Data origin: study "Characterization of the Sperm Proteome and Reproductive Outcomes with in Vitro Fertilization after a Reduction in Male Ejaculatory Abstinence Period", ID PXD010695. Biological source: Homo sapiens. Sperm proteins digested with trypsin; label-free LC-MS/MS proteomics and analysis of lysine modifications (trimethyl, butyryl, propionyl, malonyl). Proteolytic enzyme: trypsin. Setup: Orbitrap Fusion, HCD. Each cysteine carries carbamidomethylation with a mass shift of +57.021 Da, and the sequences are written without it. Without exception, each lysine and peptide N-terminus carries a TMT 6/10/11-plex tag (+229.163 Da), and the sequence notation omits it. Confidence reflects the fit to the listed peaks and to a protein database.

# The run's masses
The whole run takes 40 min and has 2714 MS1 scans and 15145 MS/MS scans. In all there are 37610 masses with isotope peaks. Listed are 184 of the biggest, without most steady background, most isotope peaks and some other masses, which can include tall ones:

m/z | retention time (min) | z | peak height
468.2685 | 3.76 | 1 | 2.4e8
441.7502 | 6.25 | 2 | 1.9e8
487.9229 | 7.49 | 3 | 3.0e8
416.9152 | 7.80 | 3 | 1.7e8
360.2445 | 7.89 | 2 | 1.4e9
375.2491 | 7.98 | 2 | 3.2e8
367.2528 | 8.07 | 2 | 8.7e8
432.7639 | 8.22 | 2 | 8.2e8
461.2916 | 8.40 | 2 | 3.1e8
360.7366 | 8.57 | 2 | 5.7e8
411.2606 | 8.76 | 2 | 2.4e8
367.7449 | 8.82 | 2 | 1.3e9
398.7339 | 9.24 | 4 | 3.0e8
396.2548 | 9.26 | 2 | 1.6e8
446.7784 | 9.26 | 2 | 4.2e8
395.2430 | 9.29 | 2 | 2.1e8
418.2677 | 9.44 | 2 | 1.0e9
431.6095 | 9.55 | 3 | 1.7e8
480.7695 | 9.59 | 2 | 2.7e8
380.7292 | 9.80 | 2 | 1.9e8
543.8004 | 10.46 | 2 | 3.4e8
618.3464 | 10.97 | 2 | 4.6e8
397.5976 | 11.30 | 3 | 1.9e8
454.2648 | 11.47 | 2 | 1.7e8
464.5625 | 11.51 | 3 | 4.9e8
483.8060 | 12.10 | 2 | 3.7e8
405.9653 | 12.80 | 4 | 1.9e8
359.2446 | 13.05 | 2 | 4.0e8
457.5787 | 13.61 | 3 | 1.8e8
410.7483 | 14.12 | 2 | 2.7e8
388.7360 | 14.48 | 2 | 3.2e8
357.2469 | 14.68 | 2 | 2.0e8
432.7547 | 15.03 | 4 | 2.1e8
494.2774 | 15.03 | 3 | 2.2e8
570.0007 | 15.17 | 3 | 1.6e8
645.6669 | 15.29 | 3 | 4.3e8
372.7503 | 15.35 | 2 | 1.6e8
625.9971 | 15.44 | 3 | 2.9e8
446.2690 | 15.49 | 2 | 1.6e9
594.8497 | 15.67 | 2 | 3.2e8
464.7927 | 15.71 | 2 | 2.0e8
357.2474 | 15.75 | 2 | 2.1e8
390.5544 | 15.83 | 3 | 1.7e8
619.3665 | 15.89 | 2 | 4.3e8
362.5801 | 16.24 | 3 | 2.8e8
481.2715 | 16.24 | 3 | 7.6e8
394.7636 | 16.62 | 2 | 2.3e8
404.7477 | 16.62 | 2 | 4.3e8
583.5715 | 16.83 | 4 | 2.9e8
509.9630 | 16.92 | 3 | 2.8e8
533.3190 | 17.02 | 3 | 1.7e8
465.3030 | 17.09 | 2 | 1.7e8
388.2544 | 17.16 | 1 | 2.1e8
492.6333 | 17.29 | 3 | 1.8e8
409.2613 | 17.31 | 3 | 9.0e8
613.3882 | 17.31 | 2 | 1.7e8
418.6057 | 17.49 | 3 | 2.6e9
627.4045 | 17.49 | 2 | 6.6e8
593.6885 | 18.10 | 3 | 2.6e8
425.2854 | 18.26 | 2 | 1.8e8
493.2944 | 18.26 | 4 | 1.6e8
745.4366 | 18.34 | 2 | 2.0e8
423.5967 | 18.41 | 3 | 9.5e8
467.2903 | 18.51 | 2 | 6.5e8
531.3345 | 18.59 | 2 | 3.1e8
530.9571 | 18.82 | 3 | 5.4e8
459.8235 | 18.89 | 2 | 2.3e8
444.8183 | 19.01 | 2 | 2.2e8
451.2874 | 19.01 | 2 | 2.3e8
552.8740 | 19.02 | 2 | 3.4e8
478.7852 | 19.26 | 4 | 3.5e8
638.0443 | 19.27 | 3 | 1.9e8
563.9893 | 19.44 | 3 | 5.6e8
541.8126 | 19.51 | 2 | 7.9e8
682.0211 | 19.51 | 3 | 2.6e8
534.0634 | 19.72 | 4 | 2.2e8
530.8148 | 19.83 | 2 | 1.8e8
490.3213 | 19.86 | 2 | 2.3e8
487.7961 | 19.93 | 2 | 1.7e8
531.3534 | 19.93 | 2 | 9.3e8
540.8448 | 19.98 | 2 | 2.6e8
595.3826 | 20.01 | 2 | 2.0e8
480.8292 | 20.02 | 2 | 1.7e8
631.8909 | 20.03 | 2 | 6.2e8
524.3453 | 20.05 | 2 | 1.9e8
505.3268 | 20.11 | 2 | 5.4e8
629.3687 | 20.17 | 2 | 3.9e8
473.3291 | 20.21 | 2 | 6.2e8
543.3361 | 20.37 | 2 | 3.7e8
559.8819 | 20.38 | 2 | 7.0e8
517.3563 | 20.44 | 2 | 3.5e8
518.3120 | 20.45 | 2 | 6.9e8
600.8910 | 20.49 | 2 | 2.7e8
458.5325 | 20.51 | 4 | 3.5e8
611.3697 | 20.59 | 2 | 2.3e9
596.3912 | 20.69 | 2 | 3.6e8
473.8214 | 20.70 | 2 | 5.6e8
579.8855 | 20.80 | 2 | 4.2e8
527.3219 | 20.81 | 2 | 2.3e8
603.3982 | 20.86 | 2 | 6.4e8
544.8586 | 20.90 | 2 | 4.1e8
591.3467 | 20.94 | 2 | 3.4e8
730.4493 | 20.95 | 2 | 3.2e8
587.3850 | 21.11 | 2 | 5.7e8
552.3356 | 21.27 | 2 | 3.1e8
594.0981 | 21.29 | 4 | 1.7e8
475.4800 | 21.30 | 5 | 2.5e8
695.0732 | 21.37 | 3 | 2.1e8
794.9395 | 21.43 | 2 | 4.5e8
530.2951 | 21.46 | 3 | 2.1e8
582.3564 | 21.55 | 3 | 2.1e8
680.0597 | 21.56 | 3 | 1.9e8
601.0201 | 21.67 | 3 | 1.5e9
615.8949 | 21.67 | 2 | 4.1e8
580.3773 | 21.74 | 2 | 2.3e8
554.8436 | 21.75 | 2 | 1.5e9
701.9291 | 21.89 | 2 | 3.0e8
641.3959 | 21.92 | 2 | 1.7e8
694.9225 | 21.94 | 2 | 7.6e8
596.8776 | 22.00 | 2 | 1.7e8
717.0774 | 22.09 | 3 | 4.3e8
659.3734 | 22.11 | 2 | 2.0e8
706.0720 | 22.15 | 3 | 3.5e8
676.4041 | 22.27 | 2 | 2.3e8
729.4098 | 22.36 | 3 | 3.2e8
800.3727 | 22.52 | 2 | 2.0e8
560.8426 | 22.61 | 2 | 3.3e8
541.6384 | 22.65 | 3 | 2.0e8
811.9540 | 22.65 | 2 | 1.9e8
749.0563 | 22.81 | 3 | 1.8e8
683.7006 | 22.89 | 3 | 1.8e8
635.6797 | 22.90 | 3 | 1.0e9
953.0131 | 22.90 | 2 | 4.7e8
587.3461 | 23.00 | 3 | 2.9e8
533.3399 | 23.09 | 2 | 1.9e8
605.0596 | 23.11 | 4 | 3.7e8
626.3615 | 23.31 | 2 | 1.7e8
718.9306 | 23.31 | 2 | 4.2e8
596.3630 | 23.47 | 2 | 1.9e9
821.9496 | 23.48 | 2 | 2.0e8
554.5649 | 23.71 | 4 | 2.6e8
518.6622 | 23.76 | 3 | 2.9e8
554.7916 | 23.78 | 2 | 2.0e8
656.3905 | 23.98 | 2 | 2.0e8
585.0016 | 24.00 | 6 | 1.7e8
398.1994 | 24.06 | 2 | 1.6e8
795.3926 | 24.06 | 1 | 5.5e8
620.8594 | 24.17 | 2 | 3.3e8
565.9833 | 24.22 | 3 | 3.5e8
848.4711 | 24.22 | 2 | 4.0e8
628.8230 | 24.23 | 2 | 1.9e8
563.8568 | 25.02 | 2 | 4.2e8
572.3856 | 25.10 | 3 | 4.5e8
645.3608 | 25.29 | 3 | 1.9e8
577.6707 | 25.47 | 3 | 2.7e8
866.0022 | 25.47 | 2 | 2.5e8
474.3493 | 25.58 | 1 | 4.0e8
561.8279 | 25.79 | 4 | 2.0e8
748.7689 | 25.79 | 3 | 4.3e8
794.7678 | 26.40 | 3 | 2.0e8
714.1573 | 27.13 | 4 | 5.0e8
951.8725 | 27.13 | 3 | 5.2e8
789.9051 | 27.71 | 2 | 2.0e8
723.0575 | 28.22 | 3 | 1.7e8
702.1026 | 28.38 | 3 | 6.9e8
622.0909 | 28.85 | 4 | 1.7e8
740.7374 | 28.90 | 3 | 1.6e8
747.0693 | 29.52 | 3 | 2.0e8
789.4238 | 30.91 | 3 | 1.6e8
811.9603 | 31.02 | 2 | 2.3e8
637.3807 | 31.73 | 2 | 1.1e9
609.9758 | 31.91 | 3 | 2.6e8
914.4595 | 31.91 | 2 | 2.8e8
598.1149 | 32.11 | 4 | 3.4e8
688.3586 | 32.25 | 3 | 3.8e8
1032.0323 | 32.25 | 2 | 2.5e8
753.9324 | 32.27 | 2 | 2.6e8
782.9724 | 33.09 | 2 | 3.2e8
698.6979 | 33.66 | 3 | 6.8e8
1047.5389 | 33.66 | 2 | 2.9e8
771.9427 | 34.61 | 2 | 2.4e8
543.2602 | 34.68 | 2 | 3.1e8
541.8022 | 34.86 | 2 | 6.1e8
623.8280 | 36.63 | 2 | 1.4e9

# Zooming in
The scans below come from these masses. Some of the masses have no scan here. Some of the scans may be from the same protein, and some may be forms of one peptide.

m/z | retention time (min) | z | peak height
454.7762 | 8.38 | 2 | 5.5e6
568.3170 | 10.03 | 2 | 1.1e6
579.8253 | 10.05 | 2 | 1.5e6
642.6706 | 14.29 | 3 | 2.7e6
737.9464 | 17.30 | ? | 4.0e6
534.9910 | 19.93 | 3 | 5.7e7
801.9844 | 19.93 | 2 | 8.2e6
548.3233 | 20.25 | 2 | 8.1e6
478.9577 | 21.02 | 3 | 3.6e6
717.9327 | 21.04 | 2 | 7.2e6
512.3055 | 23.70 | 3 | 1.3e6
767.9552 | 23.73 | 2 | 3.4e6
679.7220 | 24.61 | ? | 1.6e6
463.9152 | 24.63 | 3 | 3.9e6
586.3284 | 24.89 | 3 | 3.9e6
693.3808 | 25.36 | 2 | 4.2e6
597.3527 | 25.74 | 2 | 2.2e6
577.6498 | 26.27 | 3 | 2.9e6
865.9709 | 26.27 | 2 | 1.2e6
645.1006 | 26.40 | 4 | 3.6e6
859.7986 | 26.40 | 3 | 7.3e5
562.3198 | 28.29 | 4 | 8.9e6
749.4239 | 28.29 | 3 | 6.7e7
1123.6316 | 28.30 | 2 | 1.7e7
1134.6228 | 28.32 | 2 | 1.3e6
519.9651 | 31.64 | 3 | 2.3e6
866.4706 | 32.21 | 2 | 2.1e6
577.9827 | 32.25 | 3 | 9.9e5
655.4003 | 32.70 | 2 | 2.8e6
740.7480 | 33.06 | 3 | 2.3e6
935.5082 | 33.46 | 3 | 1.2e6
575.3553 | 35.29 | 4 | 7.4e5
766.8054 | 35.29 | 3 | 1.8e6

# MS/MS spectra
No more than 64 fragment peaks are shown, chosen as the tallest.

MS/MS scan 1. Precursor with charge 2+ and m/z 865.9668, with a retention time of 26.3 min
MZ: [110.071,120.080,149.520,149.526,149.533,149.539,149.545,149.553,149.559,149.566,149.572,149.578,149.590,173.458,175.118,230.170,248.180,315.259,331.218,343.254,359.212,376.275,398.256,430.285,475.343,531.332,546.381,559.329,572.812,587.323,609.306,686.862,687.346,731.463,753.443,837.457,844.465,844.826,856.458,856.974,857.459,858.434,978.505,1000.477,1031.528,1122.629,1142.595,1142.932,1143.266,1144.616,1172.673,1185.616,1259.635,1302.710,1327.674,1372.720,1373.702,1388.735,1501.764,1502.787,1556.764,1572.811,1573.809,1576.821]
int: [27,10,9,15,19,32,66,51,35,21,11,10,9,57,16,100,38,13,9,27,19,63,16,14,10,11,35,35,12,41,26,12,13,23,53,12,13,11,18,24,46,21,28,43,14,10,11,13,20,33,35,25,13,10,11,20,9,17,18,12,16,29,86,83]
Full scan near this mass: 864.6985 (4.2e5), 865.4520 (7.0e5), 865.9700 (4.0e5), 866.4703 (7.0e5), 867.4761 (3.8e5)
Fragment ions: 230.170 [cleaved tag]; 331.218 [a1]; 359.212 [b1]; 376.275 [y1]; 559.329 [a3]; 572.812 [y7++]; 587.323 [b3]; 686.862 [y9++]; 731.463 [y4]; 857.459 [precursor-NH3++]; 1000.477 [b6]; 1031.528 [y6]; 1144.616 [y7]; 1259.635 [y8]; 1372.720 [y9]
Hits:
1. ELDLYDNQIK and a sodium ion in place of a proton (+21.982 Da), position not fixed by the fragments (prob. 90%)
Source protein: Protein phosphatase 1 regulatory subunit 7 (PPP1R7, Q15435)

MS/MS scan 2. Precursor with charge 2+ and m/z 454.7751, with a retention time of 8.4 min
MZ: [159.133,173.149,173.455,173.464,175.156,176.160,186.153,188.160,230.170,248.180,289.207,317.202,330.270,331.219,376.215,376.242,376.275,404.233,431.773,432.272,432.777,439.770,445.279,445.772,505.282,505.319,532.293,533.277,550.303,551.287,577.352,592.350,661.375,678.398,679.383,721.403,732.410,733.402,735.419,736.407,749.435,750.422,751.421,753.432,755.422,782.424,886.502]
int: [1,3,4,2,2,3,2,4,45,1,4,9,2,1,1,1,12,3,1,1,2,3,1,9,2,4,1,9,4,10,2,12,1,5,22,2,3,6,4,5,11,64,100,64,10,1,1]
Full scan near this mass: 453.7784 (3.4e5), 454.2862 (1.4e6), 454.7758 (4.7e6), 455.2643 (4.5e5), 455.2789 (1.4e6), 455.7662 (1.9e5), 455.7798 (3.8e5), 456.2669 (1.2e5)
Fragment ions: nothing assigned
Hits: no confident match

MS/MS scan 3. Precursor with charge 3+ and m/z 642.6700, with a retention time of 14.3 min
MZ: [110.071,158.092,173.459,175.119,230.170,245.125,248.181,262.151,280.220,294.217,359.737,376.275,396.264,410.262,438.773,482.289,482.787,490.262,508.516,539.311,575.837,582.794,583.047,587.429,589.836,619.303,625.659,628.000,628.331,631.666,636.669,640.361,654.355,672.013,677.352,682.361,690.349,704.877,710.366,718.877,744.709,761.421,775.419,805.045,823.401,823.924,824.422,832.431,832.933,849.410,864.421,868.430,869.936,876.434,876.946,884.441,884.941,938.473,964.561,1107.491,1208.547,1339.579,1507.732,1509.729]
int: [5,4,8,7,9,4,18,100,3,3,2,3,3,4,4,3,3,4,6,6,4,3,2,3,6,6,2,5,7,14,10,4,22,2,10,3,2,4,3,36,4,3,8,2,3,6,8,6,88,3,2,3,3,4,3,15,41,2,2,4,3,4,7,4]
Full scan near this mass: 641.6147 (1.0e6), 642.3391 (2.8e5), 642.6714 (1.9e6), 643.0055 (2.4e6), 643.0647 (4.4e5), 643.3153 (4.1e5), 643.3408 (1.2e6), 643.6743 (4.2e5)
Fragment ions: 158.092 [y1-NH3]; 175.119 [y1]; 230.170 [cleaved tag]; 245.125 [y2-NH3]; 262.151 [y2]; 294.217 [b1++]; 359.737 [b2++]; 410.262 [b3++]; 438.773 [b4++]; 482.289 [b5++]; 482.787 [b5++ isotope]; 490.262 [y4]; 539.311 [b6++]; 587.429 [b1]; 589.836 [b7++]; 619.303 [y5]; 636.669 [precursor-H2O+++]; 654.355 [b8++]; 710.366 [b9-NH3++]; 718.877 [b9++]; 775.419 [b10++]; 823.924 [b11-H2O++]; 824.422 [b11-NH3++]; 832.933 [b11++]; 1107.491 [y10]; 1208.547 [y11]; 1339.579 [y12]
Hits:
1. KMTGSNTEEIDSR (prob. 99%)
Source protein: Oxidation resistance protein 1 (OXR1, Q8N573)

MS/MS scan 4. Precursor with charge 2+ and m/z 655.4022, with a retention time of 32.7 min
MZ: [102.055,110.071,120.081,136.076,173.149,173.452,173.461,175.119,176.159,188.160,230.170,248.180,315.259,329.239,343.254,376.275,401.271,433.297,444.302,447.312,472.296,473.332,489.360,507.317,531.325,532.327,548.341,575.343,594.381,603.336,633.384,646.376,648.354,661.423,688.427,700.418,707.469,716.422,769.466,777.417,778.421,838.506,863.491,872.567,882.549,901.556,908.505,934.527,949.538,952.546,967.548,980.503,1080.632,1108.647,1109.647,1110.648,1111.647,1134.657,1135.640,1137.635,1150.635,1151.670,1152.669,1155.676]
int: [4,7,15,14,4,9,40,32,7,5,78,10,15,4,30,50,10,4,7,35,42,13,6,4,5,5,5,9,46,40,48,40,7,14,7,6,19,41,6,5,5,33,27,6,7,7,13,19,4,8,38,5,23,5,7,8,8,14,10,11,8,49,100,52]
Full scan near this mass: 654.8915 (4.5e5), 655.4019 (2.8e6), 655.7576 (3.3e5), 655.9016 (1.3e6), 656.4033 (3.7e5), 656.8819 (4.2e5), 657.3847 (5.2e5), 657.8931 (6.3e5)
Fragment ions: 102.055 [immonium E]; 120.081 [immonium F]; 230.170 [cleaved tag]; 315.259 [a1]; 343.254 [b1]; 376.275 [y1]; 444.302 [a2]; 447.312 [y2]; 472.296 [b2]; 575.343 [a3]; 594.381 [y3]; 603.336 [b3]; 688.427 [a4]; 707.469 [y4]; 716.422 [b4]; 838.506 [y5]; 863.491 [b5]; 934.527 [b6]; 949.538 [y6-H2O]; 967.548 [y6]
Hits:
1. LEMIFAK (prob. 99%)
Source protein: Isoform 3 of CLIP-associating protein 2 (CLASP2, O75122-3)

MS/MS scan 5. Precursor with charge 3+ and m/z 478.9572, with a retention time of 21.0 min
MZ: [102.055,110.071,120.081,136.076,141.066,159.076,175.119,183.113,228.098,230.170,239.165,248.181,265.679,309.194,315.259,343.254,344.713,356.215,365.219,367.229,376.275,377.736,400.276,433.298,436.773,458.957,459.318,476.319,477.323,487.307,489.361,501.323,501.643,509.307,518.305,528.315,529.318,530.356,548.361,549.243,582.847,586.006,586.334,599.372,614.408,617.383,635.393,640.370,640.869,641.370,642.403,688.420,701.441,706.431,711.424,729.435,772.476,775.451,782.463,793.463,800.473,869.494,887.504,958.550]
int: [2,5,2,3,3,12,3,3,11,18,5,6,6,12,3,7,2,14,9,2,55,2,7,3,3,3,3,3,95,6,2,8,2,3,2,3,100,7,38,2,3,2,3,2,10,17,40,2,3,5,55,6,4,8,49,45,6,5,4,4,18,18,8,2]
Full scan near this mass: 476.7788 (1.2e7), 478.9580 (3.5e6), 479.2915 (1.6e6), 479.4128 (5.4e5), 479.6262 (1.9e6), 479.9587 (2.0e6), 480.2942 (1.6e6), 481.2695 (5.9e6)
Fragment ions: 102.055 [immonium E]; 141.066 [internal-SA-H2O]; 159.076 [internal-SA]; 230.170 [cleaved tag]; 239.165 [y2++]; 265.679 [y3-H2O++]; 309.194 [y4-H2O++]; 315.259 [a1]; 343.254 [b1]; 344.713 [y5-H2O++]; 376.275 [y1]; 400.276 [b2]; 459.318 [y2-H2O]; 477.323 [y2]; 501.323 [a3]; 529.318 [b3]; 530.356 [y3-H2O]; 548.361 [y3]; 614.408 [a4]; 617.383 [y4-H2O]; 635.393 [y4]; 642.403 [b4]; 688.420 [y5-H2O]; 701.441 [a5]; 706.431 [y5]; 711.424 [b5-H2O]; 729.435 [b5]; 772.476 [a6]; 775.451 [y6-H2O]; 782.463 [b6-H2O]; 793.463 [y6]; 800.473 [b6]; 869.494 [b7-H2O]; 887.504 [b7]; 958.550 [b8]
Hits:
1. IGEISASATK (prob. 99%)
Source protein: Dynein axonemal heavy chain 2 (DNAH2, Q9P225)

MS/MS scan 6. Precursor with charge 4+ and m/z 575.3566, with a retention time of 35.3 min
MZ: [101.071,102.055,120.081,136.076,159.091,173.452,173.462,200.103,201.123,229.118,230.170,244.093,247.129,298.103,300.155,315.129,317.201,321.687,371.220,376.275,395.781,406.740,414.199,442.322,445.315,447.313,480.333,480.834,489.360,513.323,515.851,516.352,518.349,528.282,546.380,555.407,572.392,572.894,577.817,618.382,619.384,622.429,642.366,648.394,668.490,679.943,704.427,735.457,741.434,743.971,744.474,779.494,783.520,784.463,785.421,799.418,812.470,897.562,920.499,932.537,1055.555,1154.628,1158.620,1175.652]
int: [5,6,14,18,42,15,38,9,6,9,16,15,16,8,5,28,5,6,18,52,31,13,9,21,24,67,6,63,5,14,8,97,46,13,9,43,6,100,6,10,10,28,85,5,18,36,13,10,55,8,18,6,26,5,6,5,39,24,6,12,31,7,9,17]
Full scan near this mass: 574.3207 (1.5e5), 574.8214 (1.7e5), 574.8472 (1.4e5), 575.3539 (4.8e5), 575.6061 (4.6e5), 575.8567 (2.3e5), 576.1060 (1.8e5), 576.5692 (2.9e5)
Fragment ions: 101.071 [immonium Q]; 102.055 [immonium E]; 200.103 [internal-AQ]; 201.123 [internal-VE-CO]; 229.118 [internal-VE]; 230.170 [cleaved tag]; 244.093 [internal-QD]; 300.155 [internal-EVA]; 315.129 [internal-AQD]; 317.201 [b1]; 376.275 [y1]; 395.781 [y3++]; 414.199 [internal-VAQD]; 445.315 [y4++]; 480.834 [y5++]; 513.323 [b3]; 516.352 [y6++]; 572.894 [y7++]; 622.429 [y8++]; 642.366 [b4]; 679.943 [y9++]; 735.457 [y10-NH3++]; 741.434 [b5]; 743.971 [y10++]; 779.494 [y11++]; 812.470 [b6]; 1055.555 [b8]; 1154.628 [b9]
Hits:
1. SPVEVAQDVLAAVGKK (prob. 99%)
Source protein: Dehydrogenase/reductase SDR family member 7B (DHRS7B, Q6IAN0)

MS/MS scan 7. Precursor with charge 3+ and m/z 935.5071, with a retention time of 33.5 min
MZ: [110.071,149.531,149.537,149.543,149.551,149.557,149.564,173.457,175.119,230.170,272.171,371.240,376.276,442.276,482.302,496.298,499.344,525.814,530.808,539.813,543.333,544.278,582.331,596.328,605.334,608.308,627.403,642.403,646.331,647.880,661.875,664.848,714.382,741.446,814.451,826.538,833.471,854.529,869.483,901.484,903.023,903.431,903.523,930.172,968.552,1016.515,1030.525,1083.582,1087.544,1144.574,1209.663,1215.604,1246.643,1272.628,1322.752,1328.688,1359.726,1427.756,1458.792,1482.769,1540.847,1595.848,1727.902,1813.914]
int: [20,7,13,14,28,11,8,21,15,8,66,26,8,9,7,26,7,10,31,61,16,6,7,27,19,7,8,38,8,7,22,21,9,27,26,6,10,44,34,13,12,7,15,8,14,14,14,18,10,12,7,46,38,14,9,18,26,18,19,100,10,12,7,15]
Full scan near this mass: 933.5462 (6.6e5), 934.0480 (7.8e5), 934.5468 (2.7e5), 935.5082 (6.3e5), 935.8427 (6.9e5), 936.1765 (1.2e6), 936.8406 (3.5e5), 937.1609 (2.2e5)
Fragment ions: 110.071 [immonium H]; 175.119 [y1]; 230.170 [cleaved tag]; 496.298 [b7++]; 499.344 [b3]; 530.808 [b8-H2O++]; 539.813 [b8++]; 596.328 [b9-H2O++]; 605.334 [b9++]; 627.403 [b4]; 646.331 [y5]; 661.875 [b10++]; 741.446 [b5]; 826.538 [a6]; 854.529 [b6]; 903.431 [y7]; 1016.515 [y8]; 1144.574 [y9]; 1209.663 [b9]; 1272.628 [y10]; 1322.752 [b10]; 1482.769 [y12]; 1595.848 [y13]; 1813.914 [y15]
Hits:
1. GIVQNLHSMLPIQQLQEWGVER (prob. 99%)
Source protein: Sedoheptulokinase (SHPK, Q9UHJ6)

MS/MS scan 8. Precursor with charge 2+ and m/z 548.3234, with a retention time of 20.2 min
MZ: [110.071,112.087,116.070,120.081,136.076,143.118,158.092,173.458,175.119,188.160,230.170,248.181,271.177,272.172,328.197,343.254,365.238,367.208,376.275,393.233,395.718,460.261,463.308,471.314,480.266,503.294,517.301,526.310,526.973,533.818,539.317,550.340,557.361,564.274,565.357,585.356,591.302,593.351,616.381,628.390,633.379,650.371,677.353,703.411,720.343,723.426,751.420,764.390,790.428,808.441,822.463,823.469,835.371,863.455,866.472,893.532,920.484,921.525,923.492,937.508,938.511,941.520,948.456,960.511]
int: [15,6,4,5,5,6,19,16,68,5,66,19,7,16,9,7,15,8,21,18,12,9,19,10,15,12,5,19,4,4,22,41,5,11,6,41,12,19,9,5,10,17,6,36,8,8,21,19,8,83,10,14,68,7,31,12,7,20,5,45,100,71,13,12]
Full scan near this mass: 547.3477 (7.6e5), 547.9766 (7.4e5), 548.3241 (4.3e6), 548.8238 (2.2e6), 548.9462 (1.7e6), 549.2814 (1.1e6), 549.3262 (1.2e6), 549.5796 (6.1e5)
Fragment ions: 112.087 [immonium R-NH3]; 136.076 [immonium Y]; 158.092 [y1-NH3]; 175.119 [y1]; 230.170 [cleaved tag]; 271.177 [y2-NH3]; 328.197 [y3-NH3]; 365.238 [a1]; 393.233 [b1]; 480.266 [b2]; 503.294 [y5]; 539.317 [precursor-H2O++]; 565.357 [a3]; 593.351 [b3]; 616.381 [y6]; 650.371 [b4]; 703.411 [y7]; 723.426 [a5]; 751.420 [b5]; 790.428 [b6-H2O]; 808.441 [b6]; 893.532 [a7]; 921.525 [b7]
Hits:
1. YSLGTGIR (prob. 99%)
Source protein: Endosome/lysosome-associated apoptosis and autophagy regulator 1 (ELAPOR1, Q6UXG2)

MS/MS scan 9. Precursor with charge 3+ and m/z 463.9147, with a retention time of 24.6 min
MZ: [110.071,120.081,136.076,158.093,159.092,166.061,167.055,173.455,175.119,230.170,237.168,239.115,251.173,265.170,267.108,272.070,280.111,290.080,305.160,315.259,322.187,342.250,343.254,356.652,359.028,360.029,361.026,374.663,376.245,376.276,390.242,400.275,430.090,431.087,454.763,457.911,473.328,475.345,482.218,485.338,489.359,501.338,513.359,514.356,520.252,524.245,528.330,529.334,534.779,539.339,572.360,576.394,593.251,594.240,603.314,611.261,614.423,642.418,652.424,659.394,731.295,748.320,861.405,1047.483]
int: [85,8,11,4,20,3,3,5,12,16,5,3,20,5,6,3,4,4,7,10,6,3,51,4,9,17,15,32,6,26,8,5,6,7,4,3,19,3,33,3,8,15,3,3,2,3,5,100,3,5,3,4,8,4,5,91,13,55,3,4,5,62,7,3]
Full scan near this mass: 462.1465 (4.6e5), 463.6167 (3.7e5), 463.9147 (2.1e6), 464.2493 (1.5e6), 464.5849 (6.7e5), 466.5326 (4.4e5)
Fragment ions: 110.071 [immonium H]; 120.081 [immonium F]; 158.093 [y1-NH3]; 159.092 [immonium W]; 175.119 [y1]; 230.170 [cleaved tag]; 239.115 [internal-HE-CO]; 267.108 [internal-HE]; 272.070 [internal-EC-H2O]; 290.080 [internal-EC]; 305.160 [y2-NH3]; 315.259 [a1]; 322.187 [y2]; 343.254 [b1]; 374.663 [y5++]; 390.242 [b4++]; 454.763 [b5++]; 457.911 [precursor-H2O+++]; 482.218 [y3]; 501.338 [a2]; 524.245 [y7++]; 529.334 [b2]; 534.779 [b6++]; 593.251 [y4-H2O]; 594.240 [y4-NH3]; 611.261 [y4]; 614.423 [a3]; 642.418 [b3]; 731.295 [y5-NH3]; 748.320 [y5]; 861.405 [y6]; 1047.483 [y7]
Hits:
1. LWIHECFR (prob. 99%)
Source protein: Dynein axonemal heavy chain 2 (DNAH2, Q9P225)

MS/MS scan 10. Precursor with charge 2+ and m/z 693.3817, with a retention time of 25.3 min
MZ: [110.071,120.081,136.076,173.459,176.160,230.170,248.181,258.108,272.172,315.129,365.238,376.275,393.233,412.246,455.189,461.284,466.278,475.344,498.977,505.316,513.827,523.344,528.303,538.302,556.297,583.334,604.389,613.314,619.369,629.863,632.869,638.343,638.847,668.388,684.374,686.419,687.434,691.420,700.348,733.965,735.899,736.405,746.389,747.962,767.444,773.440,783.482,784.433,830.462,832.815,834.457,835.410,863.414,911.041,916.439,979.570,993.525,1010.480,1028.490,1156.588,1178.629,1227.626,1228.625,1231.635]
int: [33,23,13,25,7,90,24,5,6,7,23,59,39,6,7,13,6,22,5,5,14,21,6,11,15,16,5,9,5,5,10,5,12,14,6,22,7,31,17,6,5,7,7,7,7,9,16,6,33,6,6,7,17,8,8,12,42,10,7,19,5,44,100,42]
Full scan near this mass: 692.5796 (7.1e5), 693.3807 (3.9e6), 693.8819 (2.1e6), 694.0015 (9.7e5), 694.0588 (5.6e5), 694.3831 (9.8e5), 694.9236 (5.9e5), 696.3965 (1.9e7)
Fragment ions: 120.081 [immonium F]; 136.076 [immonium Y]; 230.170 [cleaved tag]; 365.238 [a1]; 376.275 [y1]; 393.233 [b1]; 523.344 [y2]; 528.303 [a2]; 556.297 [b2]; 613.314 [b3]; 684.374 [precursor-H2O++]; 700.348 [b4]; 773.440 [y4]; 830.462 [y5]; 863.414 [b5]; 993.525 [y6]; 1010.480 [b6]
Hits:
1. YYGSYFK (prob. 99%)
Source protein: Serine/threonine-protein kinase 3 (STK3, Q13188) (or a close relative)

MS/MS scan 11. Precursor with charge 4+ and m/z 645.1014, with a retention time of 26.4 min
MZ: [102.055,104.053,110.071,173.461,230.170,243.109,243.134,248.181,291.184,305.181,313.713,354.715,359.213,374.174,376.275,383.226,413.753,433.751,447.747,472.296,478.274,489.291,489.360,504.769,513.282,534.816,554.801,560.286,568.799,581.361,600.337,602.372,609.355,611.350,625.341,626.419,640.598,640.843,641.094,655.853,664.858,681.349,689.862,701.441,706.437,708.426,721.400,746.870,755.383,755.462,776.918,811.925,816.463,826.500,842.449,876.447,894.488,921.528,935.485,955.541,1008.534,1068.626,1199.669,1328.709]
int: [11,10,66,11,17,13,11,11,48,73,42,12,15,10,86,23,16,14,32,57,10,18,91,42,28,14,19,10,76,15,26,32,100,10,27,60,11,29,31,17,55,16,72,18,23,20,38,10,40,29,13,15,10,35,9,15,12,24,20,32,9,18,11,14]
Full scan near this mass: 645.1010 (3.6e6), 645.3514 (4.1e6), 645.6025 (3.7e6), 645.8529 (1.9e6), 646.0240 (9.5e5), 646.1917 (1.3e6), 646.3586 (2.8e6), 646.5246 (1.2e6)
Fragment ions: 102.055 [immonium E]; 104.053 [immonium M]; 110.071 [immonium H]; 230.170 [cleaved tag]; 243.109 [internal-NQ]; 243.134 [internal-IE]; 305.181 [b3++]; 313.713 [y3++]; 354.715 [b4++]; 359.213 [b1]; 374.174 [internal-IEM]; 376.275 [y1]; 383.226 [b5++]; 413.753 [y5++]; 447.747 [b6++]; 472.296 [b2]; 478.274 [y6++]; 489.360 [y2]; 504.769 [b7++]; 534.816 [y7++]; 560.286 [b8-NH3++]; 568.799 [b8++]; 581.361 [a3]; 600.337 [y8++]; 609.355 [b3]; 625.341 [b9++]; 626.419 [y3]; 640.598 [precursor-H2O++++]; 640.843 [precursor-NH3++++]; 641.094 [precursor-NH3++++ isotope]; 655.853 [y9-H2O++]; 664.858 [y9++]; 681.349 [b10-NH3++]; 689.862 [b10++]; 708.426 [b4]; 721.400 [y10++]; 746.870 [b11-NH3++]; 755.383 [b11++]; 755.462 [y4]; 776.918 [y11-NH3++]; 811.925 [b12++]; 826.500 [y5]; 842.449 [y12++]; 876.447 [b13++]; 894.488 [b6]; 935.485 [y14++]; 955.541 [y6]; 1008.534 [b7]; 1068.626 [y7]; 1199.669 [y8]; 1328.709 [y9]
Hits:
1. ELHVGENQIEMLEAEHLK (prob. 99%)
Source protein: Leucine-rich repeat-containing protein 40 (LRRC40, Q9H9A6)

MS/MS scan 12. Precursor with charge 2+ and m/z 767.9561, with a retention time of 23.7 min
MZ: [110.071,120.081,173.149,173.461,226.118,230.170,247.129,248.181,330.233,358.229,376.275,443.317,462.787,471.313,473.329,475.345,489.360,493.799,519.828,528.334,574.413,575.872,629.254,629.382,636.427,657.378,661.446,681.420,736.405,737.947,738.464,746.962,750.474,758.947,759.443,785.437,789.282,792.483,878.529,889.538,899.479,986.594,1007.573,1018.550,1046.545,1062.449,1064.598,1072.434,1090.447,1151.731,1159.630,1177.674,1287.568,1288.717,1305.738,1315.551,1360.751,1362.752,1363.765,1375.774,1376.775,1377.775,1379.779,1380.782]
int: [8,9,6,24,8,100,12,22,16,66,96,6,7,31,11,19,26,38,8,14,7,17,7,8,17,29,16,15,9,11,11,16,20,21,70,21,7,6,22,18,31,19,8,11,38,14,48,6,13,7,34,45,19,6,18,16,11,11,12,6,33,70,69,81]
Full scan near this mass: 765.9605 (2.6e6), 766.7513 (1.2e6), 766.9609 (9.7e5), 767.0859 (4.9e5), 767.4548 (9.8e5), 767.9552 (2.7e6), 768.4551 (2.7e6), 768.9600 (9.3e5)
Fragment ions: 120.081 [immonium F]; 230.170 [cleaved tag]; 330.233 [a1]; 358.229 [b1]; 376.275 [y1]; 443.317 [a2]; 471.313 [b2]; 489.360 [y2]; 528.334 [b3]; 629.382 [a4]; 636.427 [y3]; 657.378 [b4]; 750.474 [y4]; 758.947 [precursor-H2O++]; 759.443 [precursor-NH3++]; 785.437 [b5]; 878.529 [y5]; 899.479 [b6]; 1007.573 [y6]; 1018.550 [a7]; 1046.545 [b7]; 1064.598 [y7]; 1159.630 [b8]; 1177.674 [y8]
Hits:
1. QLGEQNFIK (prob. 99%)
Source protein: Dynein axonemal heavy chain 2 (DNAH2, Q9P225)

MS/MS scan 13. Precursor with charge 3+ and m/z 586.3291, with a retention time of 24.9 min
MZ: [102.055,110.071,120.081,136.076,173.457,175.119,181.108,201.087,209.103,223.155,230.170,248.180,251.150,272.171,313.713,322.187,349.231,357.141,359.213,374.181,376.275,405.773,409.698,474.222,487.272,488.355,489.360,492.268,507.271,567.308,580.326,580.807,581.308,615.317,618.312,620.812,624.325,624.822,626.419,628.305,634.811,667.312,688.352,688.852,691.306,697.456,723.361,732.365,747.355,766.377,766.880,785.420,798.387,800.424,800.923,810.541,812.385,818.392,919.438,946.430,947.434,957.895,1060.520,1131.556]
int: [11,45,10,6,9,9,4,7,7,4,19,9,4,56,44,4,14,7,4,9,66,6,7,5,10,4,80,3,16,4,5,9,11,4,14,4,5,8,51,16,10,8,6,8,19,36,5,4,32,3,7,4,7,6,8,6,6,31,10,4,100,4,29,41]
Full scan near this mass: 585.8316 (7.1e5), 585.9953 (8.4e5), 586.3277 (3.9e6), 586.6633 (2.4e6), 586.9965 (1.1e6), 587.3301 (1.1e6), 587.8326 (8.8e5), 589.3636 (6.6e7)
Fragment ions: 102.055 [immonium E]; 110.071 [immonium H]; 181.108 [internal-AH-CO]; 201.087 [internal-EA]; 209.103 [internal-AH]; 223.155 [internal-HL-CO]; 230.170 [cleaved tag]; 251.150 [internal-HL]; 313.713 [y3++]; 322.187 [internal-IAH]; 349.231 [y4++]; 359.213 [b1]; 376.275 [y1]; 405.773 [y5++]; 487.272 [b2]; 489.360 [y2]; 580.326 [precursor-H2O+++]; 618.312 [b3]; 626.419 [y3]; 634.811 [b9++]; 697.456 [y4]; 747.355 [b4]; 810.541 [y5]; 818.392 [b5]; 919.438 [a6]; 947.434 [b6]; 1060.520 [b7]; 1131.556 [b8]
Hits:
1. EQMEAEIAHLK (prob. 99%)
Source protein: Kinectin (KTN1, Q86UP2)

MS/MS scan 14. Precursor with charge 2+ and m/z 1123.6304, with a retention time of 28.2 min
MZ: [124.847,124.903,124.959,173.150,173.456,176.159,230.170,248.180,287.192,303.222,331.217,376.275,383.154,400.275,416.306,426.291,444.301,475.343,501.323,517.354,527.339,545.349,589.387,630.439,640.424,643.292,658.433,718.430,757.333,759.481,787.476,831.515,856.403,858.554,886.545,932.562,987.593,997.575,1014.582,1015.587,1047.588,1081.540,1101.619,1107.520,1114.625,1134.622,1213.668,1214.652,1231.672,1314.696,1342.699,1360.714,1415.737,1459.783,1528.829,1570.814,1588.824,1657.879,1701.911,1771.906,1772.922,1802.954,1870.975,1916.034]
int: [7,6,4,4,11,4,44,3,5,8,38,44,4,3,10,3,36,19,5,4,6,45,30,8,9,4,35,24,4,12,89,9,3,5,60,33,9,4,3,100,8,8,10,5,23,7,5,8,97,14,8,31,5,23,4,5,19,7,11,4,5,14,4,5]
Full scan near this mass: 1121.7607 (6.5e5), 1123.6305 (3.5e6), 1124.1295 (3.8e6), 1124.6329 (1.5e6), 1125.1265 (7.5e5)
Fragment ions: 230.170 [cleaved tag]; 303.222 [a1]; 331.217 [b1]; 376.275 [y1]; 416.306 [a2]; 426.291 [b2-H2O]; 444.301 [b2]; 475.343 [y2]; 517.354 [a3]; 527.339 [b3-H2O]; 545.349 [b3]; 589.387 [y3]; 630.439 [a4]; 640.424 [b4-H2O]; 643.292 [internal-PSDTIE]; 658.433 [b4]; 718.430 [y4]; 759.481 [a5]; 787.476 [b5]; 831.515 [y5]; 858.554 [a6]; 886.545 [b6]; 932.562 [y6]; 987.593 [a7]; 997.575 [b7-H2O]; 1015.587 [b7]; 1047.588 [y7]; 1114.625 [precursor-H2O++]; 1134.622 [y8]; 1213.668 [y9-H2O]; 1214.652 [y9-NH3]; 1231.672 [y9]; 1314.696 [b10]; 1342.699 [y10-H2O]; 1360.714 [y10]; 1415.737 [b11]; 1459.783 [y11]; 1528.829 [b12]; 1570.814 [y12-H2O]; 1588.824 [y12]; 1657.879 [b13]; 1701.911 [y13]; 1771.906 [b14]; 1772.922 [b14 isotope]; 1802.954 [y14]; 1870.975 [b15]; 1916.034 [y15]
Hits:
1. TITLEVEPSDTIENVK (prob. 99%)
Source protein: Ubiquitin-ribosomal protein eL40 fusion protein (UBA52, P62987) (or a close relative)

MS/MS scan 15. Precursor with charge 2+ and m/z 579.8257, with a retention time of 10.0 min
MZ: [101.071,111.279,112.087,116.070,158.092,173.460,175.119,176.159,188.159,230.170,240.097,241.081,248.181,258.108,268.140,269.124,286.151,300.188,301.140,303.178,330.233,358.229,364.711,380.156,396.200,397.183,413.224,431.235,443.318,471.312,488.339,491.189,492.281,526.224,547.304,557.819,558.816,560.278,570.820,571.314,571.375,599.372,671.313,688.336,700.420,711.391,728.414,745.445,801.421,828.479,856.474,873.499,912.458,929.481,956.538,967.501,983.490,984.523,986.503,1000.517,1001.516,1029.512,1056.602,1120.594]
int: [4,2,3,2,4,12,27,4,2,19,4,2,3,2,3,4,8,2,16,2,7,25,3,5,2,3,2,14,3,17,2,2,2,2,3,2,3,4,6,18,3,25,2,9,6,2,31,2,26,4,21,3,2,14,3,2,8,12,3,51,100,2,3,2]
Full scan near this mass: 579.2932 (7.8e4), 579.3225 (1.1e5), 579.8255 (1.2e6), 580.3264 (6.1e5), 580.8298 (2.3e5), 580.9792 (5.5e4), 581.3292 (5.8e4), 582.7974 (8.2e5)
Fragment ions: 101.071 [immonium Q]; 112.087 [immonium R-NH3]; 158.092 [y1-NH3]; 175.119 [y1]; 230.170 [cleaved tag]; 240.097 [internal-QE-H2O]; 258.108 [internal-QE]; 286.151 [y2-NH3]; 303.178 [y2]; 330.233 [a1]; 358.229 [b1]; 413.224 [y3-H2O]; 431.235 [y3]; 443.318 [a2]; 471.312 [b2]; 560.278 [y4]; 570.820 [precursor-H2O++]; 571.314 [precursor-NH3++]; 571.375 [a3]; 599.372 [b3]; 671.313 [y5-NH3]; 688.336 [y5]; 700.420 [a4]; 711.391 [b4-NH3]; 728.414 [b4]; 801.421 [y6]; 828.479 [a5]; 856.474 [b5]; 956.538 [a6]; 967.501 [b6-NH3]; 984.523 [b6]
Hits:
1. QLQEQQR (prob. 99%)
Source protein: Protein enabled homolog (ENAH, Q8N8S7)

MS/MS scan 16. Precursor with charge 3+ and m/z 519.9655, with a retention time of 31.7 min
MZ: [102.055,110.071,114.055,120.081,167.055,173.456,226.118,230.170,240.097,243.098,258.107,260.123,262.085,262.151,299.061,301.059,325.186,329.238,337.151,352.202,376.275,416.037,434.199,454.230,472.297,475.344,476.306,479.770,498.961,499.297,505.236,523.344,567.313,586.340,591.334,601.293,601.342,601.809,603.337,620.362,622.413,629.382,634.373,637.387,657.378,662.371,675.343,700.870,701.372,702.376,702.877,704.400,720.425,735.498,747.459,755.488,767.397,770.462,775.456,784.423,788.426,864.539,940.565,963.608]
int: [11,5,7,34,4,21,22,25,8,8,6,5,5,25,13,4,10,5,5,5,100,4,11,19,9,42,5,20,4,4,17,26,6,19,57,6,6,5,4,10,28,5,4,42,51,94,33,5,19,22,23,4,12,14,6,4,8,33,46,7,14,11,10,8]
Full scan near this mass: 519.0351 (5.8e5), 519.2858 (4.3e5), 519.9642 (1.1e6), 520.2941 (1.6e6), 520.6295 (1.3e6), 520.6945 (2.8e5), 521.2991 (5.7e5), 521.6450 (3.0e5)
Fragment ions: 102.055 [immonium E]; 230.170 [cleaved tag]; 262.151 [y2]; 434.199 [y4]; 472.297 [b2]; 505.236 [y5]; 586.340 [b3]; 591.334 [y12-H2O++]; 601.293 [y6-NH3]; 629.382 [a4]; 657.378 [b4]; 675.343 [y7]; 770.462 [b5]; 788.426 [y8]; 940.565 [b7]
Hits:
1. ELNALIGLAGDSR (prob. 99%)
Source protein: EF-hand calcium-binding domain-containing protein 14 (EFCAB14, O75071)

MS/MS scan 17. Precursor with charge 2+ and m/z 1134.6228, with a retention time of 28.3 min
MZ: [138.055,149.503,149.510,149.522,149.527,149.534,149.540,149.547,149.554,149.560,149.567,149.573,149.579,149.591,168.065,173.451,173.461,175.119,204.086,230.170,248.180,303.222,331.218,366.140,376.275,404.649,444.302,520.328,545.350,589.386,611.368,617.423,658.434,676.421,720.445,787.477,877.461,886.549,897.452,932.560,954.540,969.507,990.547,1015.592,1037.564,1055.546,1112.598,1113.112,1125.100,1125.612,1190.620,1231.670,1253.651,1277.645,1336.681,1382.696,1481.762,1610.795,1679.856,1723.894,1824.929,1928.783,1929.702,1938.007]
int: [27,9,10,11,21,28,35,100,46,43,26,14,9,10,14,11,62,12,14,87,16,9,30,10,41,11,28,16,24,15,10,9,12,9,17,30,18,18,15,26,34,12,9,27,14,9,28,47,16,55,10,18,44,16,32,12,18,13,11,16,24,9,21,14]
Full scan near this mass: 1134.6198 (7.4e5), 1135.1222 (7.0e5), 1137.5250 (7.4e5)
Compared with scan 14, this peptide measures about 21.98 Da heavier. Shared peaks include that scan's b3, b4, b5, b6, y1, y3, y6 and y9. Shifted by that mass: that scan's b7 to 1037.564, b10 to 1336.681, b13 to 1679.856, y10 to 1382.696, y11 to 1481.762.
Fragment ions: 230.170 [cleaved tag]; 303.222 [a1]; 331.218 [b1]; 376.275 [y1]; 444.302 [b2]; 545.350 [b3]; 589.386 [y3]; 658.434 [b4]; 787.477 [b5]; 886.549 [b6]; 932.560 [y6]; 969.507 [y15++]; 1037.564 [b7]; 1125.612 [precursor-H2O++]; 1231.670 [y9]; 1336.681 [b10]; 1382.696 [y10]; 1481.762 [y11]; 1610.795 [y12]; 1679.856 [b13]; 1723.894 [y13]; 1824.929 [y14]; 1938.007 [y15]
Hits:
1. TITLEVEPSDTIENVK and a sodium ion in place of a proton (+21.982 Da), position not fixed by the fragments (prob. 90%)
Source protein: Ubiquitin-ribosomal protein eL40 fusion protein (UBA52, P62987) (or a close relative)

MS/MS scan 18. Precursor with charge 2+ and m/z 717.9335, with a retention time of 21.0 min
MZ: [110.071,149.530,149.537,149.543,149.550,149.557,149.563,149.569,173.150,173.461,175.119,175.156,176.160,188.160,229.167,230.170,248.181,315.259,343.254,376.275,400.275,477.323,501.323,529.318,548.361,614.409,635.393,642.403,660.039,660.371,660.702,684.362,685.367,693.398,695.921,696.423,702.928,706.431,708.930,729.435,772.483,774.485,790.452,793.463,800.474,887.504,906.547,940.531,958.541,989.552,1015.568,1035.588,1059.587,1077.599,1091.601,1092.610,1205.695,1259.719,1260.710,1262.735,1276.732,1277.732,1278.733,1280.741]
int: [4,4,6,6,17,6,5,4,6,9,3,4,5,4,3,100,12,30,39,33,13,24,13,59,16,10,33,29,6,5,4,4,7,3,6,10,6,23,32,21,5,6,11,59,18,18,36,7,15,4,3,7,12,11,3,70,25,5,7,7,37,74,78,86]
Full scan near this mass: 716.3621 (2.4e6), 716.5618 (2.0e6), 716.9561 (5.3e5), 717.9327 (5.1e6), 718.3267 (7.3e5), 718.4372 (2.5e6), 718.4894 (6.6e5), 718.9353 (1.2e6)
The same neutral mass as scan 5, in a different charge state and at about the same time. The peaks in common include scan 5's b7, b8, y1, y2, y3, y4, y5 and y6.
Fragment ions: 230.170 [cleaved tag]; 315.259 [a1]; 343.254 [b1]; 376.275 [y1]; 400.275 [b2]; 477.323 [y2]; 501.323 [a3]; 529.318 [b3]; 548.361 [y3]; 614.409 [a4]; 635.393 [y4]; 642.403 [b4]; 706.431 [y5]; 708.930 [precursor-H2O++]; 729.435 [b5]; 793.463 [y6]; 800.474 [b6]; 887.504 [b7]; 906.547 [y7]; 940.531 [b8-H2O]; 958.541 [b8]; 1035.588 [y8]; 1059.587 [b9]; 1092.610 [y9]
Hits:
1. IGEISASATK (prob. 99%)
Source protein: Dynein axonemal heavy chain 2 (DNAH2, Q9P225)

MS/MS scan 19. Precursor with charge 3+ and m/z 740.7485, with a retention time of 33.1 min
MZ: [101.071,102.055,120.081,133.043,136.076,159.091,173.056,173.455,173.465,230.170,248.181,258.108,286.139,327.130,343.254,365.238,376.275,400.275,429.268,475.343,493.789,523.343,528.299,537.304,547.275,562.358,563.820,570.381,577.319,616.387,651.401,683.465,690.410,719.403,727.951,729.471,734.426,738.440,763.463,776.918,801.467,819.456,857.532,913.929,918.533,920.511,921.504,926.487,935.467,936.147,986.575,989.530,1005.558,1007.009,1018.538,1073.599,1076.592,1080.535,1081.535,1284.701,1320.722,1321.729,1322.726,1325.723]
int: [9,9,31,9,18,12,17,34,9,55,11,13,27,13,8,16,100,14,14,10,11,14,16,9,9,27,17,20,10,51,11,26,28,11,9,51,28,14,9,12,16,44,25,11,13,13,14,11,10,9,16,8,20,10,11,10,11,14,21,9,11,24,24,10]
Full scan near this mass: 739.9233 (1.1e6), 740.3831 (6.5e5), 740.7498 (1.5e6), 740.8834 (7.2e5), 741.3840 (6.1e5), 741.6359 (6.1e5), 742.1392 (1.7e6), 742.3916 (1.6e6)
Fragment ions: 101.071 [immonium Q]; 102.055 [immonium E]; 159.091 [immonium W]; 230.170 [cleaved tag]; 343.254 [b1]; 376.275 [y1]; 562.358 [y2]; 616.387 [b4]; 690.410 [y3]; 729.471 [b5]; 819.456 [y4]; 857.532 [b6]; 918.533 [y5]; 986.575 [b7]; 1005.558 [y6]; 1073.599 [b8]; 1076.592 [y7]; 1284.701 [b11-H2O]
Hits:
1. LTTALQESAASVEQWK (prob. 99%)
Source protein: Homer protein homolog 2 (HOMER2, Q9NSB8)

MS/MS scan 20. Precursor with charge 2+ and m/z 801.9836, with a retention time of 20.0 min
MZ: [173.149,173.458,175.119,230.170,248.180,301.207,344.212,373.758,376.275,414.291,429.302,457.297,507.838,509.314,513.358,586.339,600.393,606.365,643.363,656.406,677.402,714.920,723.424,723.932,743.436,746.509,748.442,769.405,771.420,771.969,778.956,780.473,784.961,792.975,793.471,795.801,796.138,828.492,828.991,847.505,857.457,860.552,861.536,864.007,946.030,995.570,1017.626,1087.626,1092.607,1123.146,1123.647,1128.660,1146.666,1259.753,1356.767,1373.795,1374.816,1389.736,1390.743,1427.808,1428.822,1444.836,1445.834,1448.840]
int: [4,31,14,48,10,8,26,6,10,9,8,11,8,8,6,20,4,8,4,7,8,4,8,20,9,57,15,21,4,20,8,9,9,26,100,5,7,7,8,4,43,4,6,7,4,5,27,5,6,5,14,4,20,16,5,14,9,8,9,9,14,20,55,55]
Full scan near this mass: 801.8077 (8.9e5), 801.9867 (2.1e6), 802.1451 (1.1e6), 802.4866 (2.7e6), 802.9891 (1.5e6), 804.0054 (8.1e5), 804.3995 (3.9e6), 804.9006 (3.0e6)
Fragment ions: 175.119 [y1]; 230.170 [cleaved tag]; 344.212 [b1]; 429.302 [a2]; 457.297 [b2]; 509.314 [y7++]; 586.339 [b3]; 643.363 [b4]; 714.920 [b9++]; 746.509 [y4]; 792.975 [precursor-H2O++]; 793.471 [precursor-NH3++]; 857.457 [b6]; 861.536 [y5]; 1017.626 [y7]; 1128.660 [y8-H2O]; 1146.666 [y8]; 1259.753 [y9]
Hits:
1. NIEGVDKLTR (prob. 99%)
Source protein: Protein phosphatase 1 regulatory subunit 7 (PPP1R7, Q15435)
Likely also present: ALVSGKPAESSAVAATEK/3 at m/z 801.81, with 376.275 [y1]; 414.291 [b2]; 513.358 [b3]; 600.393 [b4]; 606.365 [y3]; 677.402 [y4]; 748.442 [y5]; 847.505 [y6]; 1092.607 [y9]; 1389.736 [y12]

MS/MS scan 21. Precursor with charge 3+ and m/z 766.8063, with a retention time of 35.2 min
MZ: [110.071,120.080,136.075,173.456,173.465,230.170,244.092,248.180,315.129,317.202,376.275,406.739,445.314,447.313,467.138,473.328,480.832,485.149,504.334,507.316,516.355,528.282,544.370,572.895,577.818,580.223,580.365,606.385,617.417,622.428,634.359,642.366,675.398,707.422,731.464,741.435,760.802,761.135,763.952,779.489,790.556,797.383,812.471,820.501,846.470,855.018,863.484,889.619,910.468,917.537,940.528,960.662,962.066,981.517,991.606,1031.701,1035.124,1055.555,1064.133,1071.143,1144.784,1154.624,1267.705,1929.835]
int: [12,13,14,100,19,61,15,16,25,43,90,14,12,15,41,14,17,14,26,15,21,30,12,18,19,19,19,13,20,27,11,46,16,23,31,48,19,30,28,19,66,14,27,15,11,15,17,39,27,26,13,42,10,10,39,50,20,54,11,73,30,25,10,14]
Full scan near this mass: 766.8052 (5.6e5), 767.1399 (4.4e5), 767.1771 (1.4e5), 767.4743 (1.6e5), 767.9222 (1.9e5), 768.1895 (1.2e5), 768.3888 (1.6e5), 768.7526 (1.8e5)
The same neutral mass as scan 6, in a different charge state and at about the same time. Shared peaks include scan 6's b9, y1, y4++, y5++, y6++, y7++, y8++ and y11++.
Fragment ions: 230.170 [cleaved tag]; 244.092 [internal-QD]; 315.129 [internal-AQD]; 317.202 [b1]; 376.275 [y1]; 445.314 [y4++]; 480.832 [y5++]; 516.355 [y6++]; 572.895 [y7++]; 622.428 [y8++]; 642.366 [b4]; 741.435 [b5]; 760.802 [precursor-H2O+++]; 761.135 [precursor-NH3+++]; 779.489 [y11++]; 790.556 [y3]; 812.471 [b6]; 889.619 [y4]; 940.528 [b7]; 960.662 [y5]; 962.066 [b15++]; 991.606 [y15++]; 1031.701 [y6]; 1055.555 [b8]; 1144.784 [y7]; 1154.624 [b9]; 1267.705 [b10]
Hits:
1. SPVEVAQDVLAAVGKK (prob. 99%)
Source protein: Dehydrogenase/reductase SDR family member 7B (DHRS7B, Q6IAN0)

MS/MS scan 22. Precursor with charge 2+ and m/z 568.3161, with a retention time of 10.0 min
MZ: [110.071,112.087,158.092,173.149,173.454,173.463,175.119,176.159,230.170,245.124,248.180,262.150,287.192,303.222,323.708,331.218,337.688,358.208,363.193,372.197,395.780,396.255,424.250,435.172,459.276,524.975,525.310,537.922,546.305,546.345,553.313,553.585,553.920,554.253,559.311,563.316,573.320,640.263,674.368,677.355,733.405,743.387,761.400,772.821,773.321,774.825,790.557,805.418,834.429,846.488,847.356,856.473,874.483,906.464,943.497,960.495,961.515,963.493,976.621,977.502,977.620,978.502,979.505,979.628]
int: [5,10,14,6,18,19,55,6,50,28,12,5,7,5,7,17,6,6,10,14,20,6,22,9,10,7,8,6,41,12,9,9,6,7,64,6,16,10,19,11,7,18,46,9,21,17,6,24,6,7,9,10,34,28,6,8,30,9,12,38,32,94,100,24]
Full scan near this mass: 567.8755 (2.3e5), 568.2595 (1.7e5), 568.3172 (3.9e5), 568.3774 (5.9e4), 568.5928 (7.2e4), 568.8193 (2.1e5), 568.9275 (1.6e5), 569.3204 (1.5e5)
Fragment ions: 112.087 [immonium R-NH3]; 158.092 [y1-NH3]; 175.119 [y1]; 230.170 [cleaved tag]; 245.124 [y2-NH3]; 262.150 [y2]; 303.222 [a1]; 331.218 [b1]; 358.208 [y3-NH3]; 459.276 [b2]; 559.311 [precursor-H2O++]; 563.316 [y5]; 573.320 [b3]; 674.368 [b4]; 677.355 [y6]; 733.405 [a5]; 743.387 [b5-H2O]; 761.400 [b5]; 805.418 [y7]; 846.488 [a6]; 856.473 [b6-H2O]; 874.483 [b6]; 943.497 [b7-H2O]; 961.515 [b7]
Hits:
1. TQNTSLSR (prob. 99%)
Source protein: Acyl-CoA dehydrogenase family member 11 (ACAD11, Q709F0)

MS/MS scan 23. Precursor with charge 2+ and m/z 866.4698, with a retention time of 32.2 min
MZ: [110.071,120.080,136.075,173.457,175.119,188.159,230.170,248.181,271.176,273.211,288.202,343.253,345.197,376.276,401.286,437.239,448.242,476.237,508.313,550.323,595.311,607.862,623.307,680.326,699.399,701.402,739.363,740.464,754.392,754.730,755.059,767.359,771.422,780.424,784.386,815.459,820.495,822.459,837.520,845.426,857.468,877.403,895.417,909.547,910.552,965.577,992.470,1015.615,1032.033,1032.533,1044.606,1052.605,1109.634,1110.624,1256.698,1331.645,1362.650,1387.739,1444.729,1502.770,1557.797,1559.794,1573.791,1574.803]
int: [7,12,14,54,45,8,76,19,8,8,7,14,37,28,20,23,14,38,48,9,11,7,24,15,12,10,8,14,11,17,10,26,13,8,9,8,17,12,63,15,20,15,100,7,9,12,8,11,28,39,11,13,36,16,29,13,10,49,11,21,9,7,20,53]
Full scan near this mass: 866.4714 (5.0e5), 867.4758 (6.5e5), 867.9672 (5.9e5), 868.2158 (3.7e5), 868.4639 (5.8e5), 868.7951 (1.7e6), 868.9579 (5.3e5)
Fragment ions: 120.080 [immonium F]; 175.119 [y1]; 230.170 [cleaved tag]; 271.176 [y2-NH3]; 288.202 [y2]; 345.197 [b1]; 401.286 [y3]; 437.239 [internal-PPLE]; 448.242 [a2]; 476.237 [b2]; 550.323 [internal-PPLEL]; 595.311 [a3]; 623.307 [b3]; 680.326 [b4]; 739.363 [a5]; 740.464 [y6]; 767.359 [b5]; 820.495 [y7-NH3]; 837.520 [y7]; 857.468 [precursor-H2O++]; 877.403 [b6-H2O]; 895.417 [b6]; 965.577 [y8]; 992.470 [b7]; 1052.605 [y9]; 1109.634 [y10]; 1256.698 [y11]; 1331.645 [b10]; 1387.739 [y12]; 1444.729 [b11]
Hits:
1. DMFGSQPPLELIR (prob. 99%)
Source protein: Dynein axonemal heavy chain 2 (DNAH2, Q9P225)

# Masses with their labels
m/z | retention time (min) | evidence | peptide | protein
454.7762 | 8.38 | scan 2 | unknown | -
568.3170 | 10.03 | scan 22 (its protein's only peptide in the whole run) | TQNTSLSR | ACAD11 (rests on one peptide)
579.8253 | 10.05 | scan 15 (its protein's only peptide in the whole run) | QLQEQQR | ENAH (rests on one peptide)
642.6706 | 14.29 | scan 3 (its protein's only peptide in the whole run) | KMTGSNTEEIDSR | OXR1 (rests on one peptide)
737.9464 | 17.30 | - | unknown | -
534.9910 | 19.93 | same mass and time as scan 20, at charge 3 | NIEGVDKLTR | PPP1R7
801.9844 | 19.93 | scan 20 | NIEGVDKLTR | PPP1R7
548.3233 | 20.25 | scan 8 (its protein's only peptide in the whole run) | YSLGTGIR | ELAPOR1 (rests on one peptide)
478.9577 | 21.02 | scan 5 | IGEISASATK | DNAH2
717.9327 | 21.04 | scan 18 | IGEISASATK | DNAH2
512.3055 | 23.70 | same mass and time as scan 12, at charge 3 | QLGEQNFIK | DNAH2
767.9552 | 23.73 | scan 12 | QLGEQNFIK | DNAH2
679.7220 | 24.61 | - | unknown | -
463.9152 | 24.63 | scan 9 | LWIHECFR | DNAH2
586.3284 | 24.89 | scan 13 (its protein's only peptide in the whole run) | EQMEAEIAHLK | KTN1 (rests on one peptide)
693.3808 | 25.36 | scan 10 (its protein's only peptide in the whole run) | YYGSYFK | STK3 (or a close relative) (rests on one peptide)
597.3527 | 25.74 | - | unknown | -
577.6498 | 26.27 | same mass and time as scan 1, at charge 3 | ELDLYDNQIK plus a sodium ion in place of a proton (+21.982 Da), site not determined | PPP1R7
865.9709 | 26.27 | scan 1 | ELDLYDNQIK plus a sodium ion in place of a proton (+21.982 Da), site not determined | PPP1R7
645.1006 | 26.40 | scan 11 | ELHVGENQIEMLEAEHLK | LRRC40
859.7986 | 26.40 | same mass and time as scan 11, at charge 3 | ELHVGENQIEMLEAEHLK | LRRC40
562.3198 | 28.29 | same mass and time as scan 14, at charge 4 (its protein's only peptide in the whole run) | TITLEVEPSDTIENVK | UBA52 (or a close relative) (rests on one peptide)
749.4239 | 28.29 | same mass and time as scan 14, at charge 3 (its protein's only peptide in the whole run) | TITLEVEPSDTIENVK | UBA52 (or a close relative) (rests on one peptide)
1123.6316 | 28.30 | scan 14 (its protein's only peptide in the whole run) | TITLEVEPSDTIENVK | UBA52 (or a close relative) (rests on one peptide)
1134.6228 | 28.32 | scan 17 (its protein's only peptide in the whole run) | TITLEVEPSDTIENVK + a sodium ion in place of a proton (+21.982 Da) (site open) | UBA52 (or a close relative) (rests on one peptide)
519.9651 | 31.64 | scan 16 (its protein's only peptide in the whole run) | ELNALIGLAGDSR | EFCAB14 (rests on one peptide)
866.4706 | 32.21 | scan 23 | DMFGSQPPLELIR | DNAH2
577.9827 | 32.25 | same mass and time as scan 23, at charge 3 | DMFGSQPPLELIR | DNAH2
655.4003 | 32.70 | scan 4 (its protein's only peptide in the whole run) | LEMIFAK | CLASP2 (rests on one peptide)
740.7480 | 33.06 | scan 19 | LTTALQESAASVEQWK | HOMER2
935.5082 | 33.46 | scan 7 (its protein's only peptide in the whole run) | GIVQNLHSMLPIQQLQEWGVER | SHPK (rests on one peptide)
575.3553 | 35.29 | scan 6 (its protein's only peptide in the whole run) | SPVEVAQDVLAAVGKK | DHRS7B (rests on one peptide)
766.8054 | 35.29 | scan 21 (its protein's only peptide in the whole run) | SPVEVAQDVLAAVGKK | DHRS7B (rests on one peptide)

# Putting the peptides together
- Scans 1 and 20: 2 peptides of Protein phosphatase 1 regulatory subunit 7 (PPP1R7, Q15435). These scans cover residues 124-133 and 156-165 of its 360 residues.
- Scans 5, 9, 12, 18 and 23: 4 peptides of Dynein axonemal heavy chain 2 (DNAH2, Q9P225). These scans cover residues 1351-1360, 2491-2503, 2643-2650 and 3146-3154 of its 4427 residues.